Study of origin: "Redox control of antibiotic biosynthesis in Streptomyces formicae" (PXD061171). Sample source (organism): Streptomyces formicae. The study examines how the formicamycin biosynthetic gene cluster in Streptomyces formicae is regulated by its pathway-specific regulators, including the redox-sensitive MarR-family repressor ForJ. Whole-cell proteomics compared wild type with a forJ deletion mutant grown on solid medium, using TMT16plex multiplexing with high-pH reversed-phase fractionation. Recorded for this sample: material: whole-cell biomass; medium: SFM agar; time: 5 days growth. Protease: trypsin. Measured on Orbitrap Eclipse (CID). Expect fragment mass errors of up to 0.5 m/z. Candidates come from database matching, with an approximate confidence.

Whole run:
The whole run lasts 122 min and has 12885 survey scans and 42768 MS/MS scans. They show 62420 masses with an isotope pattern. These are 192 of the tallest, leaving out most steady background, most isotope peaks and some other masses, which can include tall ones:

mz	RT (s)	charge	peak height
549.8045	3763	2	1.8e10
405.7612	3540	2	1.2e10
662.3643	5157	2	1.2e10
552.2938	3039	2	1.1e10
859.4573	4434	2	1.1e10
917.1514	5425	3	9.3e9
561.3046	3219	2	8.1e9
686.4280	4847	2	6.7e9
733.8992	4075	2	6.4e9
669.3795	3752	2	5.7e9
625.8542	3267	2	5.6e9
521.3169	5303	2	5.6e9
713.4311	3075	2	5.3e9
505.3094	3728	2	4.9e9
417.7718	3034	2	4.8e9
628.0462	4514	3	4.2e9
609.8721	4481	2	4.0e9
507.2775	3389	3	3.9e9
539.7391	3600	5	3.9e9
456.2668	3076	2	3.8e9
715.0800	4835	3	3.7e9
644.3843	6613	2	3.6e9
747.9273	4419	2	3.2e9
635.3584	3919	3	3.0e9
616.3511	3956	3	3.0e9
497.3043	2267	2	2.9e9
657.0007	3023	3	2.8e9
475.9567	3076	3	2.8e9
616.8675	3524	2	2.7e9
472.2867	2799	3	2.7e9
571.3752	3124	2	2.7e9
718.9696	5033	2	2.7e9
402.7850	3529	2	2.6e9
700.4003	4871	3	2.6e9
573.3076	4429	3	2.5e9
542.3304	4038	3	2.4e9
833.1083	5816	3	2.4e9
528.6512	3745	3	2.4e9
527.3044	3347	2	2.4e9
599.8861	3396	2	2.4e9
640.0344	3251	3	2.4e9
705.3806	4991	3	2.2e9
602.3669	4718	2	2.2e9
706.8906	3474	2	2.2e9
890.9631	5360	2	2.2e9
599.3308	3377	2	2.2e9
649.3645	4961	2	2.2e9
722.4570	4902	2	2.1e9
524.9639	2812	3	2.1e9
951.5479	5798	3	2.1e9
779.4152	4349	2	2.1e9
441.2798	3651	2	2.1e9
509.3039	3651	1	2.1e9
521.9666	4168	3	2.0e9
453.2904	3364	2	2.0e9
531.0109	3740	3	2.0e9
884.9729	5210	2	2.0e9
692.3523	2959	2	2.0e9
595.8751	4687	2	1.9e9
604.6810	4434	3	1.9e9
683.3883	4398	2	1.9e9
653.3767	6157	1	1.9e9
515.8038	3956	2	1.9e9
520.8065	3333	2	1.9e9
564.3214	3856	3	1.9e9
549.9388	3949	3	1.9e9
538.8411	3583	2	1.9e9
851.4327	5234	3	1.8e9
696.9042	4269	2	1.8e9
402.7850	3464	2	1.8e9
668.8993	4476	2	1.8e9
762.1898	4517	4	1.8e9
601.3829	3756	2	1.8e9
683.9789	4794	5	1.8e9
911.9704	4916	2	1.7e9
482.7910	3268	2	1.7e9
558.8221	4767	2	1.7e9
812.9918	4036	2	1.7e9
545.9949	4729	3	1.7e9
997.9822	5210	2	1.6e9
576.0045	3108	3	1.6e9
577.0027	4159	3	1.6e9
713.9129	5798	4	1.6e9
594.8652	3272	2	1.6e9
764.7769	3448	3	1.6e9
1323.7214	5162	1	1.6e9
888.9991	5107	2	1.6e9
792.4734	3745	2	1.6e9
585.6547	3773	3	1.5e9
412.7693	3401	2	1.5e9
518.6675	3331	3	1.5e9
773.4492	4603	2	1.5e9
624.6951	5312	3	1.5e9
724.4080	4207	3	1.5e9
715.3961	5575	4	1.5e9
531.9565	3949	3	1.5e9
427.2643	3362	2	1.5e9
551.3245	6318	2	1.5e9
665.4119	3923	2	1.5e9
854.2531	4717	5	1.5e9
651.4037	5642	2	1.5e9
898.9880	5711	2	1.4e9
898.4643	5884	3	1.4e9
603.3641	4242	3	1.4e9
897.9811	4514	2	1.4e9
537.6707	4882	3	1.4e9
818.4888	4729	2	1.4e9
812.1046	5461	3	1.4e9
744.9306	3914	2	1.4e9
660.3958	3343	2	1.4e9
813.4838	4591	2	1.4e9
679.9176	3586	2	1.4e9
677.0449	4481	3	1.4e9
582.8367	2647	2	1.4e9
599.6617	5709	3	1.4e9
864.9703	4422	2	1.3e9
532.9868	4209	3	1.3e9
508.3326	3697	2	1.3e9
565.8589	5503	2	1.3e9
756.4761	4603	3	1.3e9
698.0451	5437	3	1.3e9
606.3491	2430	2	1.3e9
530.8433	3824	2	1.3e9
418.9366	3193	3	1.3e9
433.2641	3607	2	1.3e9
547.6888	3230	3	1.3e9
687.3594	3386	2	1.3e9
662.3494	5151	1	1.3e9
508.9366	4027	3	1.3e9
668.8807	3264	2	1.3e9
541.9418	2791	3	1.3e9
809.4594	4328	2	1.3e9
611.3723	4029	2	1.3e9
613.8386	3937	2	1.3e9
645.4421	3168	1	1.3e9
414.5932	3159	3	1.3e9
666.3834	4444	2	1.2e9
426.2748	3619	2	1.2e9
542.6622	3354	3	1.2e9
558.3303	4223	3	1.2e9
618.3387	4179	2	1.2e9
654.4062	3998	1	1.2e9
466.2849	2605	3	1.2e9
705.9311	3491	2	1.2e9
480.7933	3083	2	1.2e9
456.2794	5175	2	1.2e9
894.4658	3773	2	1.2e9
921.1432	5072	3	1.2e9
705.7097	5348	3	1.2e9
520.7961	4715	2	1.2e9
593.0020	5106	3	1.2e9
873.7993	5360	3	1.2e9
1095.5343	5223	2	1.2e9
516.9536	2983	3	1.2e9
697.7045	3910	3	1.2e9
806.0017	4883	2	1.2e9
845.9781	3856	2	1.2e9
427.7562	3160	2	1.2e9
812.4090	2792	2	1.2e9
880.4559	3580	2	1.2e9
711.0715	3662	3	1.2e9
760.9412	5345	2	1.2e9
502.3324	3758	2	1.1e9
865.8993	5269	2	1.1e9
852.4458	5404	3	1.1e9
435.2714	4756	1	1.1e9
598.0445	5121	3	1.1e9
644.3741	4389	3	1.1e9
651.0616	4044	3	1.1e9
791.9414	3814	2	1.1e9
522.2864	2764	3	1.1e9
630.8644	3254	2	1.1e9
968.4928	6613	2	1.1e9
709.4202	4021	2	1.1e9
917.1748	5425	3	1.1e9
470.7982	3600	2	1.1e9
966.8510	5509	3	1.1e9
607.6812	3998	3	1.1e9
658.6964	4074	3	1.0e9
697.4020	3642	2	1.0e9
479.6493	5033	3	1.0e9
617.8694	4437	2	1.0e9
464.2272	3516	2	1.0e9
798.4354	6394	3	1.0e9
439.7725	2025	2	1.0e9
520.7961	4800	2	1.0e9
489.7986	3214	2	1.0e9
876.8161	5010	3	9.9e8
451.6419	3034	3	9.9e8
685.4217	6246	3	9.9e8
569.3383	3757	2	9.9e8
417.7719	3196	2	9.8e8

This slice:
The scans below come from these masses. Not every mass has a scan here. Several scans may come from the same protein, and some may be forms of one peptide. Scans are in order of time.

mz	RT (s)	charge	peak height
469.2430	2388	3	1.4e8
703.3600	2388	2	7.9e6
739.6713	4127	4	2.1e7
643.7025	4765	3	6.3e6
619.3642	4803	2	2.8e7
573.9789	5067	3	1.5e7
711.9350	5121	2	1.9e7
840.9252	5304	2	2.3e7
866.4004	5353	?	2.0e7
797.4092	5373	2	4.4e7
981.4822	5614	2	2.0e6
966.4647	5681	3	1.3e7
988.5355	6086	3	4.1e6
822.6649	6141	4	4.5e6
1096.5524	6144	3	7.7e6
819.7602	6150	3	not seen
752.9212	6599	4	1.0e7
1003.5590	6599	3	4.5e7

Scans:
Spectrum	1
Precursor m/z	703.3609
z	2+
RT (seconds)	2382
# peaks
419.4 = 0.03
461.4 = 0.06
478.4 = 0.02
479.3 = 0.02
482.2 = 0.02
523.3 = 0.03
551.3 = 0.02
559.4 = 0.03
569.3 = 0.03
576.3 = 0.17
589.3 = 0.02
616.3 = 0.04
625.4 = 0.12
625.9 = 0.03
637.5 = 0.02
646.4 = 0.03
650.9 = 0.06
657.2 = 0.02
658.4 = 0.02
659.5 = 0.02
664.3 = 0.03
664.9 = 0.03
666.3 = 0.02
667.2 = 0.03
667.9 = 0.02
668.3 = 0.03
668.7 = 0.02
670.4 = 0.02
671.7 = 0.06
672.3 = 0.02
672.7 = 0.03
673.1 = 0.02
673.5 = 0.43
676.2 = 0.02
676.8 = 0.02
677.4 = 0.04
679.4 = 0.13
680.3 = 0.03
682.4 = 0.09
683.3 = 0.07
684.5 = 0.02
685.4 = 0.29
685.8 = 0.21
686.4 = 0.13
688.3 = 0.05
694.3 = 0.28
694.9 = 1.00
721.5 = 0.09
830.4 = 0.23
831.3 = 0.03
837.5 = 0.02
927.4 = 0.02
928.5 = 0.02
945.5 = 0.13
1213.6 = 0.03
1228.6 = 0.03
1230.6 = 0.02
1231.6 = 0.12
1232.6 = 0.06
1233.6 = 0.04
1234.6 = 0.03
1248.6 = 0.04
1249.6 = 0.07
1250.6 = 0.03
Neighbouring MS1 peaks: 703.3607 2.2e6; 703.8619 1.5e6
Matches:
* (+304.21)-RDFNSYGSR (secure, 99%)
What each peak is: 461.4 (b1) | 551.3 (y5-H2O) | 559.4 (b2-NH3) | 569.3 (y5) | 576.3 (b2) | 694.3 (precursor-H2O^2) | 830.4 (y7) | 831.3 (y7 isotope) | 837.5 (b4) | 927.4 (y8-H2O) | 928.5 (y8-NH3) | 945.5 (y8) | 1213.6 (b8-H2O) | 1231.6 (b8) | 1232.6 (b8 isotope)

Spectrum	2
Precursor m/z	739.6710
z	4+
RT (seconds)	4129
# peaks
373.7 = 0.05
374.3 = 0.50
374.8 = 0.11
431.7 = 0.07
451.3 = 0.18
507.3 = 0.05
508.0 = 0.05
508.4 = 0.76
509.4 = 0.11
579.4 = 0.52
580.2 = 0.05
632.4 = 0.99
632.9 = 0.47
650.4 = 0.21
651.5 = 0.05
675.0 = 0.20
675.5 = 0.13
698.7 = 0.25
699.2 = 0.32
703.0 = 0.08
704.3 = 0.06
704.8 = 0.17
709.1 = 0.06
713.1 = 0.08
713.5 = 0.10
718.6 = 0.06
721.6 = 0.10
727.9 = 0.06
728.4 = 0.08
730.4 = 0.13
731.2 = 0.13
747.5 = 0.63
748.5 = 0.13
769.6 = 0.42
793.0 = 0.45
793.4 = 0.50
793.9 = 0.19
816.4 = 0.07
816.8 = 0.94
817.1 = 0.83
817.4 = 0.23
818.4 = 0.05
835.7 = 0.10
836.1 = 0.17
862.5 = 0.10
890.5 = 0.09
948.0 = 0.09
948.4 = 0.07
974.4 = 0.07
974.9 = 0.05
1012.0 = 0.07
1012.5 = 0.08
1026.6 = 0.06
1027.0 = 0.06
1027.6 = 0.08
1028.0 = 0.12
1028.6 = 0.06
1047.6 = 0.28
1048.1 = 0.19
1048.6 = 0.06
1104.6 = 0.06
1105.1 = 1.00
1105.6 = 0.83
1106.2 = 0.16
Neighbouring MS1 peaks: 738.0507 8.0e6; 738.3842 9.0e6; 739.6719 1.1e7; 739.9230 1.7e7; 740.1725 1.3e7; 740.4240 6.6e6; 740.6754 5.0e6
Matches:
* (+304.21)-GSRPARPLPYAPLVDGAADPAAGK(+304.21) (secure, 99%)
What each peak is: 374.3 (y5^2) | 431.7 (y6^2) | 451.3 (y1) | 508.4 (y2) | 509.4 (y2 isotope) | 579.4 (y3) | 580.2 (y3 isotope) | 632.4 (y4-H2O or b15^3) | 650.4 (y4) | 651.5 (y4 isotope) | 730.4 (y5-NH3) | 747.5 (y5) | 748.5 (y5 isotope) | 769.6 (b20^3) | 793.4 (b21^3) | 816.8 (b22^3) | 836.1 (b23^3) | 862.5 (y6) | 890.5 (b14^2) | 948.0 (b15^2) | 1012.5 (b17^2) | 1026.6 (b7) | 1047.6 (b18^2) | 1105.1 (b19^2)

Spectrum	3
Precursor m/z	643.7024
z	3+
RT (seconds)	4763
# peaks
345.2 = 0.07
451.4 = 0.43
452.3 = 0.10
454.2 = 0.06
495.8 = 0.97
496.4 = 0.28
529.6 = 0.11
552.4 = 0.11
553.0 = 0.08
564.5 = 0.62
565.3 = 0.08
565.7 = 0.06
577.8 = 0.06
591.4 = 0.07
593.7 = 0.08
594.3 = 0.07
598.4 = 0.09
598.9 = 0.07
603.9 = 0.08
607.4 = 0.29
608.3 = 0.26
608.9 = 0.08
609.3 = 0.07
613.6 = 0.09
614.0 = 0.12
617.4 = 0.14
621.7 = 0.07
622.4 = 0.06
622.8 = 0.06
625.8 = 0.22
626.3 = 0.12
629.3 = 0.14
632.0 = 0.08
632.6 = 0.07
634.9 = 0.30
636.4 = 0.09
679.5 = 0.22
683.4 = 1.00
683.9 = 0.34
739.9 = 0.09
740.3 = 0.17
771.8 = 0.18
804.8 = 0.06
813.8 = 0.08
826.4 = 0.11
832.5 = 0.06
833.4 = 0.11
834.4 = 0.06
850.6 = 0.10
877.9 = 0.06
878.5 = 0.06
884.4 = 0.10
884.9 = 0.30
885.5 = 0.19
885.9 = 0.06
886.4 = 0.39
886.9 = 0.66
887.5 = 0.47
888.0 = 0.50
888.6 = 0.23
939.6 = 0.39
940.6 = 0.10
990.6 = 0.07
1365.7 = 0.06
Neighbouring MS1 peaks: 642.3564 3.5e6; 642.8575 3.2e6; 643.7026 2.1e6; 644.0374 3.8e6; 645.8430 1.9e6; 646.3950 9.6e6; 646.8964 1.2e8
Matches:
* (+304.21)-IRDEGDIFDLK(+304.21) (secure, 99%)
What each peak is: 345.2 (b3^2) | 451.4 (y1) | 452.3 (y1 isotope) | 495.8 (b6^2) | 552.4 (b7^2) | 564.5 (y2) | 565.3 (y2 isotope) | 625.8 (b8^2) | 679.5 (y3) | 683.4 (b9^2) | 740.3 (b10^2) | 826.4 (y4) | 939.6 (y5) | 940.6 (y5 isotope) | 990.6 (b6) | 1365.7 (b9)

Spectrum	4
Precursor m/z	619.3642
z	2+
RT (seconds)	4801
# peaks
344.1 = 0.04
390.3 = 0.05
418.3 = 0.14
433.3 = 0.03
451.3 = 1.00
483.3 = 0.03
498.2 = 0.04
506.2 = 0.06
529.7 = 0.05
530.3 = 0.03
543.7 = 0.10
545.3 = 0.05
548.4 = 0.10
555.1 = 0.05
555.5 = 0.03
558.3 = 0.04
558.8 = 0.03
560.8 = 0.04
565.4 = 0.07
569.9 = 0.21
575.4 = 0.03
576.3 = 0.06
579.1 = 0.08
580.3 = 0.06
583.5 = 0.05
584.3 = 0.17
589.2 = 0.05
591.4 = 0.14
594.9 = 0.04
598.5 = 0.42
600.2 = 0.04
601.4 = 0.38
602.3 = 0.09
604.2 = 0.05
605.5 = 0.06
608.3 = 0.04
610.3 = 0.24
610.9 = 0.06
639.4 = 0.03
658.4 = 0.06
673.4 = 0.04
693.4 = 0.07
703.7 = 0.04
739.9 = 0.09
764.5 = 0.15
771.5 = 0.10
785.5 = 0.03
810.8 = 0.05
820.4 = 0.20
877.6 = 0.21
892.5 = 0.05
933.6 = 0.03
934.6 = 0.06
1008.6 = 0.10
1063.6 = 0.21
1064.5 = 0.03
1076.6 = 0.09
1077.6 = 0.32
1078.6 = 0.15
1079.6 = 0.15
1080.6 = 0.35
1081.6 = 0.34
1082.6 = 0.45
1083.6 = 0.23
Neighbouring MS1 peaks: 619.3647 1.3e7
Matches:
* (+304.21)-LFQALGER (secure, 99%)
What each peak is: 344.1 (y3-NH3) | 390.3 (a1) | 418.3 (b1) | 545.3 (y5) | 548.4 (b2-NH3) | 565.4 (b2) | 610.3 (precursor-H2O^2) | 673.4 (y6) | 693.4 (b3) | 764.5 (b4) | 820.4 (y7) | 877.6 (b5) | 934.6 (b6) | 1063.6 (b7) | 1064.5 (b7 isotope)

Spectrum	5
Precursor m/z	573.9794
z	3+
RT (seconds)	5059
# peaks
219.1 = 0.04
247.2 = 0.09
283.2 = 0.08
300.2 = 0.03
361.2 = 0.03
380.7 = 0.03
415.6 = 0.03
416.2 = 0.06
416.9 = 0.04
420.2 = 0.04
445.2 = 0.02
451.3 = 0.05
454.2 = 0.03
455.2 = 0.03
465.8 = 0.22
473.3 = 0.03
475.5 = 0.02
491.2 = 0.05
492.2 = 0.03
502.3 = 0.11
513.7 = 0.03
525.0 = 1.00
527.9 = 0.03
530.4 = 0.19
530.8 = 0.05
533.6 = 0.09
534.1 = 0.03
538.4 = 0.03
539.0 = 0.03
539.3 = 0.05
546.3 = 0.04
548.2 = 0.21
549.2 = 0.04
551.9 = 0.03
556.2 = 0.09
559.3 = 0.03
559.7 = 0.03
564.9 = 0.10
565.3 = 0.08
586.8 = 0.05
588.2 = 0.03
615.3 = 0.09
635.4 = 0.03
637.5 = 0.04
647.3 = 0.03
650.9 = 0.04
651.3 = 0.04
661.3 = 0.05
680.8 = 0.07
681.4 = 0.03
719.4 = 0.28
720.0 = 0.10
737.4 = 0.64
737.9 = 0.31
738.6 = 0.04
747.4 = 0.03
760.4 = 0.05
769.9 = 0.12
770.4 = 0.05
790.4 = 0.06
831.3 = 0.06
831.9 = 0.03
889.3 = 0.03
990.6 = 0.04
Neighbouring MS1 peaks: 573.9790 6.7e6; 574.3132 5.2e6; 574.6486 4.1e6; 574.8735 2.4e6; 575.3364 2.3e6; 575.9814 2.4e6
Matches:
* (+304.21)-NIDLAVELGAHTY (secure, 99%)
What each peak is: 283.2 (y2) | 420.2 (y3) | 445.2 (y8^2) | 465.8 (b6^2) | 473.3 (y4-H2O) | 491.2 (y4) | 530.4 (b7^2) | 548.2 (y5) | 549.2 (y5 isotope) | 586.8 (b8^2) | 615.3 (b9^2) | 647.3 (b3) | 650.9 (b10^2) | 661.3 (y6) | 719.4 (b11^2) | 760.4 (b4) | 769.9 (b12^2) | 790.4 (y7)

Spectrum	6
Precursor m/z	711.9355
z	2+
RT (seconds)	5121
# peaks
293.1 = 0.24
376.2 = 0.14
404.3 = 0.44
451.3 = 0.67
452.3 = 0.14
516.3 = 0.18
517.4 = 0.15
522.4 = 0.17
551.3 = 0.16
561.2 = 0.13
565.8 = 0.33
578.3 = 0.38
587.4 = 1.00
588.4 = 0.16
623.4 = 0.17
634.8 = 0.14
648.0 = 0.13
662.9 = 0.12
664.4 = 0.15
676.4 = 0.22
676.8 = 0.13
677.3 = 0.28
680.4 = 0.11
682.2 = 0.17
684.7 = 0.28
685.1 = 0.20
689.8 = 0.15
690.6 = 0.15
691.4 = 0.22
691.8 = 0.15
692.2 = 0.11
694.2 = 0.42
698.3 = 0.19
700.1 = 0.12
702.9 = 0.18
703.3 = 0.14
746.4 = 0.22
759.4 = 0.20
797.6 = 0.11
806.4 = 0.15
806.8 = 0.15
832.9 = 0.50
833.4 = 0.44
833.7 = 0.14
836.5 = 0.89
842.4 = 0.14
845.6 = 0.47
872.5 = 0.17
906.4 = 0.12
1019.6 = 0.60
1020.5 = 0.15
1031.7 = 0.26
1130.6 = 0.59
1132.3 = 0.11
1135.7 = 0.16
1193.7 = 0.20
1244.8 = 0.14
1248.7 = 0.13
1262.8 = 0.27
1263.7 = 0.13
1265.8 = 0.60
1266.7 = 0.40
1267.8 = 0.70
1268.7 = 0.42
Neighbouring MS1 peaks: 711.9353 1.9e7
Matches:
* (+304.21)-VFIGDTVVLR (secure, 99%)
What each peak is: 376.2 (a1) | 404.3 (b1) | 551.3 (b2) | 587.4 (y5) | 588.4 (y5 isotope) | 664.4 (b3) | 702.9 (precursor-H2O^2) | 759.4 (y7) | 836.5 (b5) | 872.5 (y8) | 1019.6 (y9) | 1020.5 (y9 isotope) | 1135.7 (b8) | 1248.7 (b9)

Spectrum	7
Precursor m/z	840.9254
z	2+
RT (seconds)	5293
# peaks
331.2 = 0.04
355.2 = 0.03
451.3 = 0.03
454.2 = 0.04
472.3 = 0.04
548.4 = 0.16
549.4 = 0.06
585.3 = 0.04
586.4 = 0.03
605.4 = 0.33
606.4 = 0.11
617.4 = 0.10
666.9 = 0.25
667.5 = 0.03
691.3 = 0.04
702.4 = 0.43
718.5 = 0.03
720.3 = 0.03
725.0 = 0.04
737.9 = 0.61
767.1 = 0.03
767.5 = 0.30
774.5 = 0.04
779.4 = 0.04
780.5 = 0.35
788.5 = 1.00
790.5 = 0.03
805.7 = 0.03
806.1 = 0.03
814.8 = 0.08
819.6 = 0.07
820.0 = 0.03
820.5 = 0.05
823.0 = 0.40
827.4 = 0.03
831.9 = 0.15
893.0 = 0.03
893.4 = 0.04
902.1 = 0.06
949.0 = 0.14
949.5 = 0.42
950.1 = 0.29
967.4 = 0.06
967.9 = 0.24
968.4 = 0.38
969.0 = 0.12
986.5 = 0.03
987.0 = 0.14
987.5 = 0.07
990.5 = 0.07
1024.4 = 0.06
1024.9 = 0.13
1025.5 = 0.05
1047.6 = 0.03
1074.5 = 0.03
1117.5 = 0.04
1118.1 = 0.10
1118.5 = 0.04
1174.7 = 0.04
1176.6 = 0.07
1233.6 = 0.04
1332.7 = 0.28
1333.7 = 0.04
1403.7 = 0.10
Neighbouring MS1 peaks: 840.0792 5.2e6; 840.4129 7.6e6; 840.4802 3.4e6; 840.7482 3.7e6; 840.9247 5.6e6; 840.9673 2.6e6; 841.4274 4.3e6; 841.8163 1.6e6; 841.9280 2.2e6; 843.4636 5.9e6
Matches:
* (+304.21)-FVEFYGEGVAATS (probable, 90%)
What each peak is: 331.2 (y4-H2O) | 691.3 (y8) | 827.4 (b4) | 831.9 (precursor-H2O^2) | 990.5 (b5) | 1047.6 (b6) | 1176.6 (b7) | 1233.6 (b8) | 1332.7 (b9) | 1333.7 (b9 isotope) | 1403.7 (b10)

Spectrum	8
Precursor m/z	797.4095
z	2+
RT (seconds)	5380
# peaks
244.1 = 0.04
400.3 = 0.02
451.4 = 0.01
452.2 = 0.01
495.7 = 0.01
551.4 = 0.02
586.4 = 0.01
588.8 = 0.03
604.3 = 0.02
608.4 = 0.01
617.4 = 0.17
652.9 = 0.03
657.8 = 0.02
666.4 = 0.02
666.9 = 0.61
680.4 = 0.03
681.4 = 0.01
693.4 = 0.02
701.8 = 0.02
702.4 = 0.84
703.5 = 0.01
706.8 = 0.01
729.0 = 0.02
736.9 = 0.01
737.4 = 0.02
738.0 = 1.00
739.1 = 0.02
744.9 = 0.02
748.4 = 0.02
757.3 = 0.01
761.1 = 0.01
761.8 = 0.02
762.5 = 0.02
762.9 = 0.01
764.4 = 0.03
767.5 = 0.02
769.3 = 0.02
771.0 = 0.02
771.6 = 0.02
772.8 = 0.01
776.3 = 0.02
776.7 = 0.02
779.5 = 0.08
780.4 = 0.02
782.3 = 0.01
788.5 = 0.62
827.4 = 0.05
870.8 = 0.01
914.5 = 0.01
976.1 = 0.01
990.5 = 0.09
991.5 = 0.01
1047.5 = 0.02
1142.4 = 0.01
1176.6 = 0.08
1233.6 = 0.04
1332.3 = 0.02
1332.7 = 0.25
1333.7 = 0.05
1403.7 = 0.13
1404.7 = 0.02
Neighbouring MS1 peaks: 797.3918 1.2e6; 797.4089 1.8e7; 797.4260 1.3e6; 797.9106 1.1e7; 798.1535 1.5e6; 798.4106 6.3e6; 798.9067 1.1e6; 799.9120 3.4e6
Compared with scan 7, the neutral mass is about 87.03 Da lighter. Shared peaks include that scan's b4, b5, b7, b8, b9 and b10. Shifted by that mass: scan 7's y8 to 604.3 (y7 here).
Matches:
* (+304.21)-FVEFYGEGVAAT (secure, 99%)
What each peak is: 244.1 (y3-H2O) | 551.4 (b2) | 604.3 (y7) | 680.4 (b3) | 681.4 (b3 isotope) | 767.5 (y8) | 788.5 (precursor-H2O^2) | 827.4 (b4) | 990.5 (b5) | 991.5 (b5 isotope) | 1176.6 (b7) | 1233.6 (b8) | 1332.7 (b9) | 1333.7 (b9 isotope) | 1403.7 (b10) | 1404.7 (b10 isotope)

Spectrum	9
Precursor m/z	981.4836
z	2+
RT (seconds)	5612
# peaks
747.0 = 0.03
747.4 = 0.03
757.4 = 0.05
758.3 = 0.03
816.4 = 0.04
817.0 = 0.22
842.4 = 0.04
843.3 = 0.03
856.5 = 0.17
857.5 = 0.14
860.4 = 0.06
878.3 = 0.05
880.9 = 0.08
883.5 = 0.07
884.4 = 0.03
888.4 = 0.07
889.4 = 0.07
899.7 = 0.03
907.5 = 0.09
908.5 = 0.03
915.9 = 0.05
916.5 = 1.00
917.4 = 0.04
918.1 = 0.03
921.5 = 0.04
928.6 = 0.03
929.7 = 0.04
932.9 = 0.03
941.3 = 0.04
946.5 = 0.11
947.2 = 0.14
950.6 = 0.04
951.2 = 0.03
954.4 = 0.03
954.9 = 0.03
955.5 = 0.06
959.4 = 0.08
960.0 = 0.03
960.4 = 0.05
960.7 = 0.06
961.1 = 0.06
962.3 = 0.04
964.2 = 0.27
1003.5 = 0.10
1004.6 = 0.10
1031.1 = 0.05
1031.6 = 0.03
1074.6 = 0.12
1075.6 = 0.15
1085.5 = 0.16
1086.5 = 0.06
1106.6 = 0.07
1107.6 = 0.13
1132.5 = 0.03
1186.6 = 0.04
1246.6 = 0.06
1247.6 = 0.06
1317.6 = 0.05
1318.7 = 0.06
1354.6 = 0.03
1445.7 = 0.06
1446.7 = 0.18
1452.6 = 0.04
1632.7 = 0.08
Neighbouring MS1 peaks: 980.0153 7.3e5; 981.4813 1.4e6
Matches:
* (+304.21)-SYSDVFAGDAQWQAL (probable, 90%)
What each peak is: 757.4 (b4) | 758.3 (b4 isotope) | 856.5 (b5) | 888.4 (y8) | 959.4 (y9) | 1003.5 (b6) | 1074.6 (b7) | 1106.6 (y10) | 1246.6 (b9) | 1317.6 (b10) | 1445.7 (b11)

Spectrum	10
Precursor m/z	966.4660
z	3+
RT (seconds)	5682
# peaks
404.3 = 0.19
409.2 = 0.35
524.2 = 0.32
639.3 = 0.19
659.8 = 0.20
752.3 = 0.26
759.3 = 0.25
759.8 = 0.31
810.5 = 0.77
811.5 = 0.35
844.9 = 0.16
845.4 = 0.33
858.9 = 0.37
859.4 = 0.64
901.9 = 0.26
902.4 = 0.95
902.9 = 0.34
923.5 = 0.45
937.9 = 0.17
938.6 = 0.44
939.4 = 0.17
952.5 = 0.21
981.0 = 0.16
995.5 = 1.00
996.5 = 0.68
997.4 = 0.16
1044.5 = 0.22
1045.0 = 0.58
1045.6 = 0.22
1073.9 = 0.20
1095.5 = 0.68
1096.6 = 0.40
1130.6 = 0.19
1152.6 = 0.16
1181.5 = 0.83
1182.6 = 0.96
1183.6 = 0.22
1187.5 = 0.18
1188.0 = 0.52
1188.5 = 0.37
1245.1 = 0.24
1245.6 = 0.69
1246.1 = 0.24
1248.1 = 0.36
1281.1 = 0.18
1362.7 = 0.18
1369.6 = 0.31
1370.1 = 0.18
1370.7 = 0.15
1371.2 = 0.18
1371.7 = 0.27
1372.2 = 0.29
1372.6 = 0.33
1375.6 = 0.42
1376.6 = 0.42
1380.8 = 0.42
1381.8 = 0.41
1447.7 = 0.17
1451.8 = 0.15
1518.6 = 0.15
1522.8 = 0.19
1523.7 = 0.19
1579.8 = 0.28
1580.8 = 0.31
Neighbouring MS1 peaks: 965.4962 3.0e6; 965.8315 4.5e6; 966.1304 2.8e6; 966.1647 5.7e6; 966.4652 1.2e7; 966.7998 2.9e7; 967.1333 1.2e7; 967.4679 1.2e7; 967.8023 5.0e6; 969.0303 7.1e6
Matches:
* (+304.21)-VYQDIGDGLDAAGHWGWIDDAYR (secure, 99%)
What each peak is: 404.3 (b1) | 409.2 (y3) | 524.2 (y4) | 639.3 (y5) | 659.8 (y10^2) | 752.3 (y6) | 759.8 (y13^2) | 810.5 (b4) | 811.5 (b4 isotope) | 859.4 (b14^2) | 902.4 (y16^2) | 923.5 (b5) | 938.6 (y7) | 939.4 (y7 isotope) | 952.5 (b15^2) | 981.0 (b16^2) | 995.5 (y8) | 996.5 (y8 isotope) | 1044.5 (y19^2) | 1073.9 (b17^2) | 1095.5 (b7) | 1096.6 (b7 isotope) | 1130.6 (b18^2) | 1152.6 (b8) | 1181.5 (y9) | 1188.0 (b19^2) | 1245.6 (b20^2) | 1281.1 (b21^2) | 1375.6 (y11) | 1376.6 (y11 isotope) | 1380.8 (b10) | 1381.8 (b10 isotope) | 1451.8 (b11) | 1522.8 (b12) | 1523.7 (b12 isotope) | 1579.8 (b13) | 1580.8 (b13 isotope)

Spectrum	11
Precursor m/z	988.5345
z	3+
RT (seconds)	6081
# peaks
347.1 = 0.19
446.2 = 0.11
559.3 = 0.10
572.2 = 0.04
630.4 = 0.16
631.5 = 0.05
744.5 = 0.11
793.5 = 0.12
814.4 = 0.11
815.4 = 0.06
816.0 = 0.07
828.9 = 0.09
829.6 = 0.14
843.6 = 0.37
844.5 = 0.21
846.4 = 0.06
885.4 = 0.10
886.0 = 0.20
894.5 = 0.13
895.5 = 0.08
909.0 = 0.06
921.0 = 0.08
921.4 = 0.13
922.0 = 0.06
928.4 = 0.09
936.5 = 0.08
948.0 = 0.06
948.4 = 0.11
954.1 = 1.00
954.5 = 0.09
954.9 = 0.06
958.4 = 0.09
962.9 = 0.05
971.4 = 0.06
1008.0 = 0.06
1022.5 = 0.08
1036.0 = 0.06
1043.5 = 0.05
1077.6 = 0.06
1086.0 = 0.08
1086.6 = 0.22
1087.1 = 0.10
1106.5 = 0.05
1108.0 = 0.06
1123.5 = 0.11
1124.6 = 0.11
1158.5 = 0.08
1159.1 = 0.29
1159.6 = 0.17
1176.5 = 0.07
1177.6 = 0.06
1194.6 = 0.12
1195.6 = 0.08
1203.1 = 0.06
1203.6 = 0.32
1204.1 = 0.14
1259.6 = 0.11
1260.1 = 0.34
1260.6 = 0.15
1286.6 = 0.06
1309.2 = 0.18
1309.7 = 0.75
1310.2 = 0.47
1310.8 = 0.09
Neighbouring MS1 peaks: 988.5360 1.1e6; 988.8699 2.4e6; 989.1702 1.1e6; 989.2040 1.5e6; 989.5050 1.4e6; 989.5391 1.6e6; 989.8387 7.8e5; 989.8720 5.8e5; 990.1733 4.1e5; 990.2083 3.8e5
Matches:
* (+304.21)-VAVAVVPTDEELEIATQTYALVGDR (secure, 99%)
What each peak is: 347.1 (y3) | 446.2 (y4) | 559.3 (y5) | 630.4 (y6) | 631.5 (y6 isotope) | 744.5 (b5) | 793.5 (y7) | 828.9 (b13^2) | 843.6 (b6) | 844.5 (b6 isotope) | 886.0 (b14^2) | 894.5 (y8) | 895.5 (y8 isotope) | 921.4 (b15^2) | 1022.5 (y9) | 1086.0 (b18^2) | 1106.5 (y10-NH3) | 1123.5 (y10) | 1176.5 (y11-H2O) | 1194.6 (y11) | 1203.6 (b20^2) | 1260.1 (b21^2) | 1309.7 (b22^2)

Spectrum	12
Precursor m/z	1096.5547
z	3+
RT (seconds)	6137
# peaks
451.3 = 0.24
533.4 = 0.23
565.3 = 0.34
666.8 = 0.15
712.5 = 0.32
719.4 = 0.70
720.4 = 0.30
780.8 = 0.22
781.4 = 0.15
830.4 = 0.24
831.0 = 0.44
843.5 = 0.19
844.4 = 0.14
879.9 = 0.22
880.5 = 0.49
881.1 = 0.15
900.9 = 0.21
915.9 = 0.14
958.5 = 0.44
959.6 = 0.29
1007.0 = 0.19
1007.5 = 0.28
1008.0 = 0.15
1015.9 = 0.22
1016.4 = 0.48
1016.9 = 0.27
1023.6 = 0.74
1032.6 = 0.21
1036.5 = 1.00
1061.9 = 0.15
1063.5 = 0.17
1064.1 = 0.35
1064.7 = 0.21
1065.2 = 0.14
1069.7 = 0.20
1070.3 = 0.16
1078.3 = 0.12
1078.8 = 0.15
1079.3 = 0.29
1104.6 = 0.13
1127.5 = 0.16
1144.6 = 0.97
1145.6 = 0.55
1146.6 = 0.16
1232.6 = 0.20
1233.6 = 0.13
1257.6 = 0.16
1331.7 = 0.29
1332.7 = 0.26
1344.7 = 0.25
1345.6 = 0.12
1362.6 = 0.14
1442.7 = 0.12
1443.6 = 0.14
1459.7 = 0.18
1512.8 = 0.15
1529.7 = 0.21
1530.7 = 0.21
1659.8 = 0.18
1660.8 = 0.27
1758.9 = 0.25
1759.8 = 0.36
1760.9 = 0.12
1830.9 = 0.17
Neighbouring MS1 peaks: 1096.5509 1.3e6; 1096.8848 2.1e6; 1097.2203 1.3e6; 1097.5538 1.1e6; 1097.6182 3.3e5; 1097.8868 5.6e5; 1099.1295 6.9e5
Matches:
* (+304.21)-DIWPSEAEVNDVVANSIGEDMFNK(+304.21) (secure, 99%)
What each peak is: 451.3 (y1) | 533.4 (b2) | 565.3 (y2) | 712.5 (y3) | 719.4 (b3) | 720.4 (b3 isotope) | 830.4 (b12^2) | 843.5 (y4) | 879.9 (b13^2) | 915.9 (b14^2) | 958.5 (y5) | 959.6 (y5 isotope) | 1007.0 (b16-H2O^2) | 1016.4 (b16^2) | 1032.6 (b6) | 1063.5 (b17-H2O^2) | 1127.5 (y7-NH3) | 1144.6 (y7) | 1145.6 (y7 isotope) | 1232.6 (b8) | 1233.6 (b8 isotope) | 1257.6 (y8) | 1331.7 (b9) | 1332.7 (b9 isotope) | 1344.7 (y9) | 1345.6 (y9 isotope) | 1362.6 (b22^2) | 1512.8 (y11-NH3) | 1529.7 (y11) | 1530.7 (y11 isotope) | 1659.8 (b12) | 1758.9 (b13)

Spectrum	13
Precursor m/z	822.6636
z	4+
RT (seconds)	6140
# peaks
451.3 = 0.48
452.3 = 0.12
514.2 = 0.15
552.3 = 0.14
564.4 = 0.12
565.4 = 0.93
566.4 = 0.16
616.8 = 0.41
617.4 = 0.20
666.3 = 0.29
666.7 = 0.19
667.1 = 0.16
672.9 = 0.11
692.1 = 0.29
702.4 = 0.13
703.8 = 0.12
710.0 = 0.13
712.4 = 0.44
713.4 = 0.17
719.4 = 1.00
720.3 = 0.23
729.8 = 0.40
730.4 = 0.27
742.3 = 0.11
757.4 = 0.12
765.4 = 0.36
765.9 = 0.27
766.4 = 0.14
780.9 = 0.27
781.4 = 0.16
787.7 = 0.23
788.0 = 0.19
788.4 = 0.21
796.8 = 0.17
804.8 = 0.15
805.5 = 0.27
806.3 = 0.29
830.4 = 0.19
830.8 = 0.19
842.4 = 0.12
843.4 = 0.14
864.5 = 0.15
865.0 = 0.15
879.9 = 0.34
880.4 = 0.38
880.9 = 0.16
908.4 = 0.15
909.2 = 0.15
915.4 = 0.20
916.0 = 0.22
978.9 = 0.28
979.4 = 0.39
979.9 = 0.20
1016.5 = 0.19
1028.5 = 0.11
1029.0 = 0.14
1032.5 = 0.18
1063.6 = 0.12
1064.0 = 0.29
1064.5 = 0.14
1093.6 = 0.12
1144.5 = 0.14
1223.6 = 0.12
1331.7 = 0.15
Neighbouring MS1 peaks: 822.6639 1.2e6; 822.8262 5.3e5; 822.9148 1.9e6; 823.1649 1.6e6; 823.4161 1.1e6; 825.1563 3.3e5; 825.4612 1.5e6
The same neutral mass as scan 12, in a different charge state and at about the same time. Recurring here: that scan's b9, b12^2, b13^2, y1, y2, y3, y4 and y7.
Matches:
* (+304.21)-DIWPSEAEVNDVVANSIGEDMFNK(+304.21) (probable, 95%)
* (+304.21)-DIWPSEAEVNDVVANAIGEDM(+15.99)FNK(+304.21) (outside chance, 5%)
What each peak is, taking the likeliest candidate: 451.3 (y1) | 452.3 (y1 isotope) | 565.4 (y2) | 566.4 (y2 isotope) | 616.8 (b8^2) | 672.9 (y9^2) | 712.4 (y3) | 713.4 (y3 isotope) | 719.4 (b3) | 720.3 (b3 isotope) | 729.8 (y10^2) | 765.4 (y11^2) | 830.4 (b12^2) | 843.4 (y4) | 864.5 (y13^2) | 880.4 (b13^2) | 979.4 (y15^2) | 1028.5 (y16^2) | 1032.5 (b6) | 1144.5 (y7) | 1331.7 (b9)

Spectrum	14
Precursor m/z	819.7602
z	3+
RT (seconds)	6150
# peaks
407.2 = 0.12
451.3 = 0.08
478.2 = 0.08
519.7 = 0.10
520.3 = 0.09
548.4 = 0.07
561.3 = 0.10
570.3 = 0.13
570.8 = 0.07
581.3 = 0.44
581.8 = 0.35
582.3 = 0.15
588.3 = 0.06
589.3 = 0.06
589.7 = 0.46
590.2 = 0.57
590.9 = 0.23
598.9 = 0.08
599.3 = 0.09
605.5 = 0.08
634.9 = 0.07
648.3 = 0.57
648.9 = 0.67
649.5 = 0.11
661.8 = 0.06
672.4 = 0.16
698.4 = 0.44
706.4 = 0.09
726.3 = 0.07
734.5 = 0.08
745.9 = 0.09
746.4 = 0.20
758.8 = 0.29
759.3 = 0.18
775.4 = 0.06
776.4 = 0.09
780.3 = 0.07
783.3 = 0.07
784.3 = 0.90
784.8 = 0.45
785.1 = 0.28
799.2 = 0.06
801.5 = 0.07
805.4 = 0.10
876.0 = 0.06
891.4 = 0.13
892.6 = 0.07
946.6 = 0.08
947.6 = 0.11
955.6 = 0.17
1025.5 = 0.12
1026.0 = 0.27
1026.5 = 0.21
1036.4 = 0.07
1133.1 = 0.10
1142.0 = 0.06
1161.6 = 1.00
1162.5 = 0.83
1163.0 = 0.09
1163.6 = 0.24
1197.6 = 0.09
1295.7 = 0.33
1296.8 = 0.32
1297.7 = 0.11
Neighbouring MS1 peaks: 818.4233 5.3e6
Matches:
* (+304.21)-VIMQDFTGVPC(+57.02)VVDLATMR via the M+1 peak (secure, 98%)
What each peak is: 407.2 (y3) | 478.2 (y4) | 581.3 (y10^2) | 648.3 (b3 or b9^2) | 706.4 (y6) | 776.4 (b4) | 783.3 (y14^2) | 805.4 (y7) | 876.0 (b13^2) | 891.4 (b5) | 892.6 (b5 isotope) | 1026.0 (b16^2) | 1161.6 (y10) | 1162.5 (y10 isotope) | 1295.7 (b9) | 1296.8 (b9 isotope)

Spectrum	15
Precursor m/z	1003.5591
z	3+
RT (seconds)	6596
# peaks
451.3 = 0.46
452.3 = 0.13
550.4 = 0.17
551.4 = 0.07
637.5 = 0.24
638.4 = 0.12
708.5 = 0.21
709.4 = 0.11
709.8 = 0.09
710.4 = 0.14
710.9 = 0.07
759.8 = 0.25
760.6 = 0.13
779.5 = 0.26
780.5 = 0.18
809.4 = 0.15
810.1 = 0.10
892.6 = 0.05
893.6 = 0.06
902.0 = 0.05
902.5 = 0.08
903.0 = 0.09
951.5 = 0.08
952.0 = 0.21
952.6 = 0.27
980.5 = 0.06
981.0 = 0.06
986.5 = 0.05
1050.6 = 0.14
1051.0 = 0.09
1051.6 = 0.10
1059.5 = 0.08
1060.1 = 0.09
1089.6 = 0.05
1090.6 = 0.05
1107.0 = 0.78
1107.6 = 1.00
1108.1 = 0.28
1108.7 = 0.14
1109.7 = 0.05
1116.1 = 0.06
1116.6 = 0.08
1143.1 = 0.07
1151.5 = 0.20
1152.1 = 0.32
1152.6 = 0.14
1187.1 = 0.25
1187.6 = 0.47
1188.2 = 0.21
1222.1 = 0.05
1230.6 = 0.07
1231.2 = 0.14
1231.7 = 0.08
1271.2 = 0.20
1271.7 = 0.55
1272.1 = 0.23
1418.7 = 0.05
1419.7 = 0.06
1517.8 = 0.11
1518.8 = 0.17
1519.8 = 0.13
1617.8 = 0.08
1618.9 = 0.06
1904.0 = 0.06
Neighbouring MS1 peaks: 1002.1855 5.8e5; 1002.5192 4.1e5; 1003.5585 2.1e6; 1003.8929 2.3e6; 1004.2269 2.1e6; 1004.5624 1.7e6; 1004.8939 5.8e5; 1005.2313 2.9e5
Matches:
* (+304.21)-IEQATEEELAVVEGVGGTIAASVK(+304.21) (secure, 99%)
What each peak is: 451.3 (y1) | 452.3 (y1 isotope) | 550.4 (y2) | 551.4 (y2 isotope) | 637.5 (y3) | 638.4 (y3 isotope) | 708.5 (y4) | 709.4 (y4 isotope) | 779.5 (y5) | 809.4 (b12^2) | 892.6 (y6) | 902.5 (b14^2) | 951.5 (b15^2) | 952.6 (y17^2) | 1059.5 (b18^2) | 1089.6 (y9-H2O) | 1107.0 (b19-H2O^2) | 1107.6 (y9) | 1151.5 (b20^2) | 1187.1 (b21^2) | 1231.7 (y22^2) | 1271.2 (b23-H2O^2 or b23-NH3^2) | 1418.7 (b10) | 1517.8 (b11) | 1904.0 (y17)

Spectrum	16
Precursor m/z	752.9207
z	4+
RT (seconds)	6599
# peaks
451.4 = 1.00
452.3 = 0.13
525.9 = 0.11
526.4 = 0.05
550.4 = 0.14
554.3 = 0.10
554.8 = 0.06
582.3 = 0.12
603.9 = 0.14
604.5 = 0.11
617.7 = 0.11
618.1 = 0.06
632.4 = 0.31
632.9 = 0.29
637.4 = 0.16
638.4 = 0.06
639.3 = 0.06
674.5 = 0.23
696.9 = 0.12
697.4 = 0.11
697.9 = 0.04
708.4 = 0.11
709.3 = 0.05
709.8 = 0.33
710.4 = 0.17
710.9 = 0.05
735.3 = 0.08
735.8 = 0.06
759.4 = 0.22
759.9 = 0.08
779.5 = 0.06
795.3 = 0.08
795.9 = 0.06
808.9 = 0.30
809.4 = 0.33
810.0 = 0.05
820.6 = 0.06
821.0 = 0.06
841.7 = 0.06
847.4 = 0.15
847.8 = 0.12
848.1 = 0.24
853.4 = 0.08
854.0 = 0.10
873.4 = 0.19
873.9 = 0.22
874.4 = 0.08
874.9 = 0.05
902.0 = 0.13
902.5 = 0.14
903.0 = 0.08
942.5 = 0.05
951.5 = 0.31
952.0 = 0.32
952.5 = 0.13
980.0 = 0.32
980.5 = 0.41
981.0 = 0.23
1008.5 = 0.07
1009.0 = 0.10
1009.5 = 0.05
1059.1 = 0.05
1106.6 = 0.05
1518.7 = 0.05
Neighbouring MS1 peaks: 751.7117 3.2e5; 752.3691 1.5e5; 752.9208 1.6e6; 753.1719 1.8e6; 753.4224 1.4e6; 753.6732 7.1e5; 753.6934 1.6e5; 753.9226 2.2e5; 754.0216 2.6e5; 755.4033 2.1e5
The same neutral mass as scan 15, in a different charge state and at about the same time. Recurring here: that scan's b14^2, b18^2, y1, y2, y3, y4 and y5.
Matches:
* (+304.21)-IEQATEEELAVVEGVGGTIAASVK(+304.21) (secure, 99%)
What each peak is: 451.4 (y1) | 452.3 (y1 isotope) | 525.9 (y8^2) | 550.4 (y2) | 554.3 (y9^2) | 603.9 (y10^2) | 632.4 (y11^2) | 637.4 (y3) | 638.4 (y3 isotope) | 674.5 (b9^2) | 696.9 (y12^2) | 708.4 (y4) | 709.3 (y4 isotope) | 709.8 (b10^2) | 759.4 (b11^2) | 779.5 (y5) | 795.9 (y14^2) | 808.9 (b12^2) | 847.4 (b5) | 873.9 (b13^2) | 902.0 (b14^2) | 942.5 (b15-H2O^2) | 952.0 (b15^2) | 980.5 (b16^2) | 1059.1 (b18^2) | 1106.6 (b19-H2O^2)

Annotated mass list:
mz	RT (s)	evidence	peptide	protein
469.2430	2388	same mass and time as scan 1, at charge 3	(+304.21)-RDFNSYGSR	Aconitate hydratase (A0A291QHG3)
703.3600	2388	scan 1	(+304.21)-RDFNSYGSR	Aconitate hydratase (A0A291QHG3)
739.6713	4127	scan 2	(+304.21)-GSRPARPLPYAPLVDGAADPAAGK(+304.21)	phospholipase C (A0A291QKM9)
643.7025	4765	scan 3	(+304.21)-IRDEGDIFDLK(+304.21)	ligA
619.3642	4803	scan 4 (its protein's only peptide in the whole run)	(+304.21)-LFQALGER	SHOCT domain-containing protein (A0A291Q792) (rests on one peptide)
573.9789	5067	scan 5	(+304.21)-NIDLAVELGAHTY	xylA
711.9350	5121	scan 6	(+304.21)-VFIGDTVVLR	ligA
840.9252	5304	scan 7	(+304.21)-FVEFYGEGVAATS	Aconitate hydratase (A0A291QHG3)
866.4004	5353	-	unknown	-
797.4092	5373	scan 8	(+304.21)-FVEFYGEGVAAT	Aconitate hydratase (A0A291QHG3)
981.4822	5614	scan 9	(+304.21)-SYSDVFAGDAQWQAL	Aconitate hydratase (A0A291QHG3)
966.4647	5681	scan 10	(+304.21)-VYQDIGDGLDAAGHWGWIDDAYR	phospholipase C (A0A291QKM9)
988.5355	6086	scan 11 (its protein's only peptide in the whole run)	(+304.21)-VAVAVVPTDEELEIATQTYALVGDR	ackA (rests on one peptide)
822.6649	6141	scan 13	(+304.21)-DIWPSEAEVNDVVANSIGEDMFNK(+304.21)	Aconitate hydratase (A0A291QHG3)
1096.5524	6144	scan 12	(+304.21)-DIWPSEAEVNDVVANSIGEDMFNK(+304.21)	Aconitate hydratase (A0A291QHG3)
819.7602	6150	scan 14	(+304.21)-VIMQDFTGVPC(+57.02)VVDLATMR via the M+1 peak	Aconitate hydratase (A0A291QHG3)
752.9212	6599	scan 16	(+304.21)-IEQATEEELAVVEGVGGTIAASVK(+304.21)	ligA
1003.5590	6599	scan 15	(+304.21)-IEQATEEELAVVEGVGGTIAASVK(+304.21)	ligA

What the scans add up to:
- Scans 1, 7, 8, 9, 12, 13 and 14: 6 peptides of Aconitate hydratase (KY5_6133, A0A291QHG3). These scans cover residues 81-99, 275-287, 596-634 and 712-720 of its 904 residues.
- Scans 2 and 10: 2 peptides of phospholipase C (KY5_7016, A0A291QKM9). These scans cover residues 220-242 and 493-516 of its 685 residues.
- Scans 3, 6, 15 and 16: 3 peptides of DNA ligase (ligA, A0A291QFV7). These scans cover residues 376-385, 481-491 and 581-604 of its 727 residues.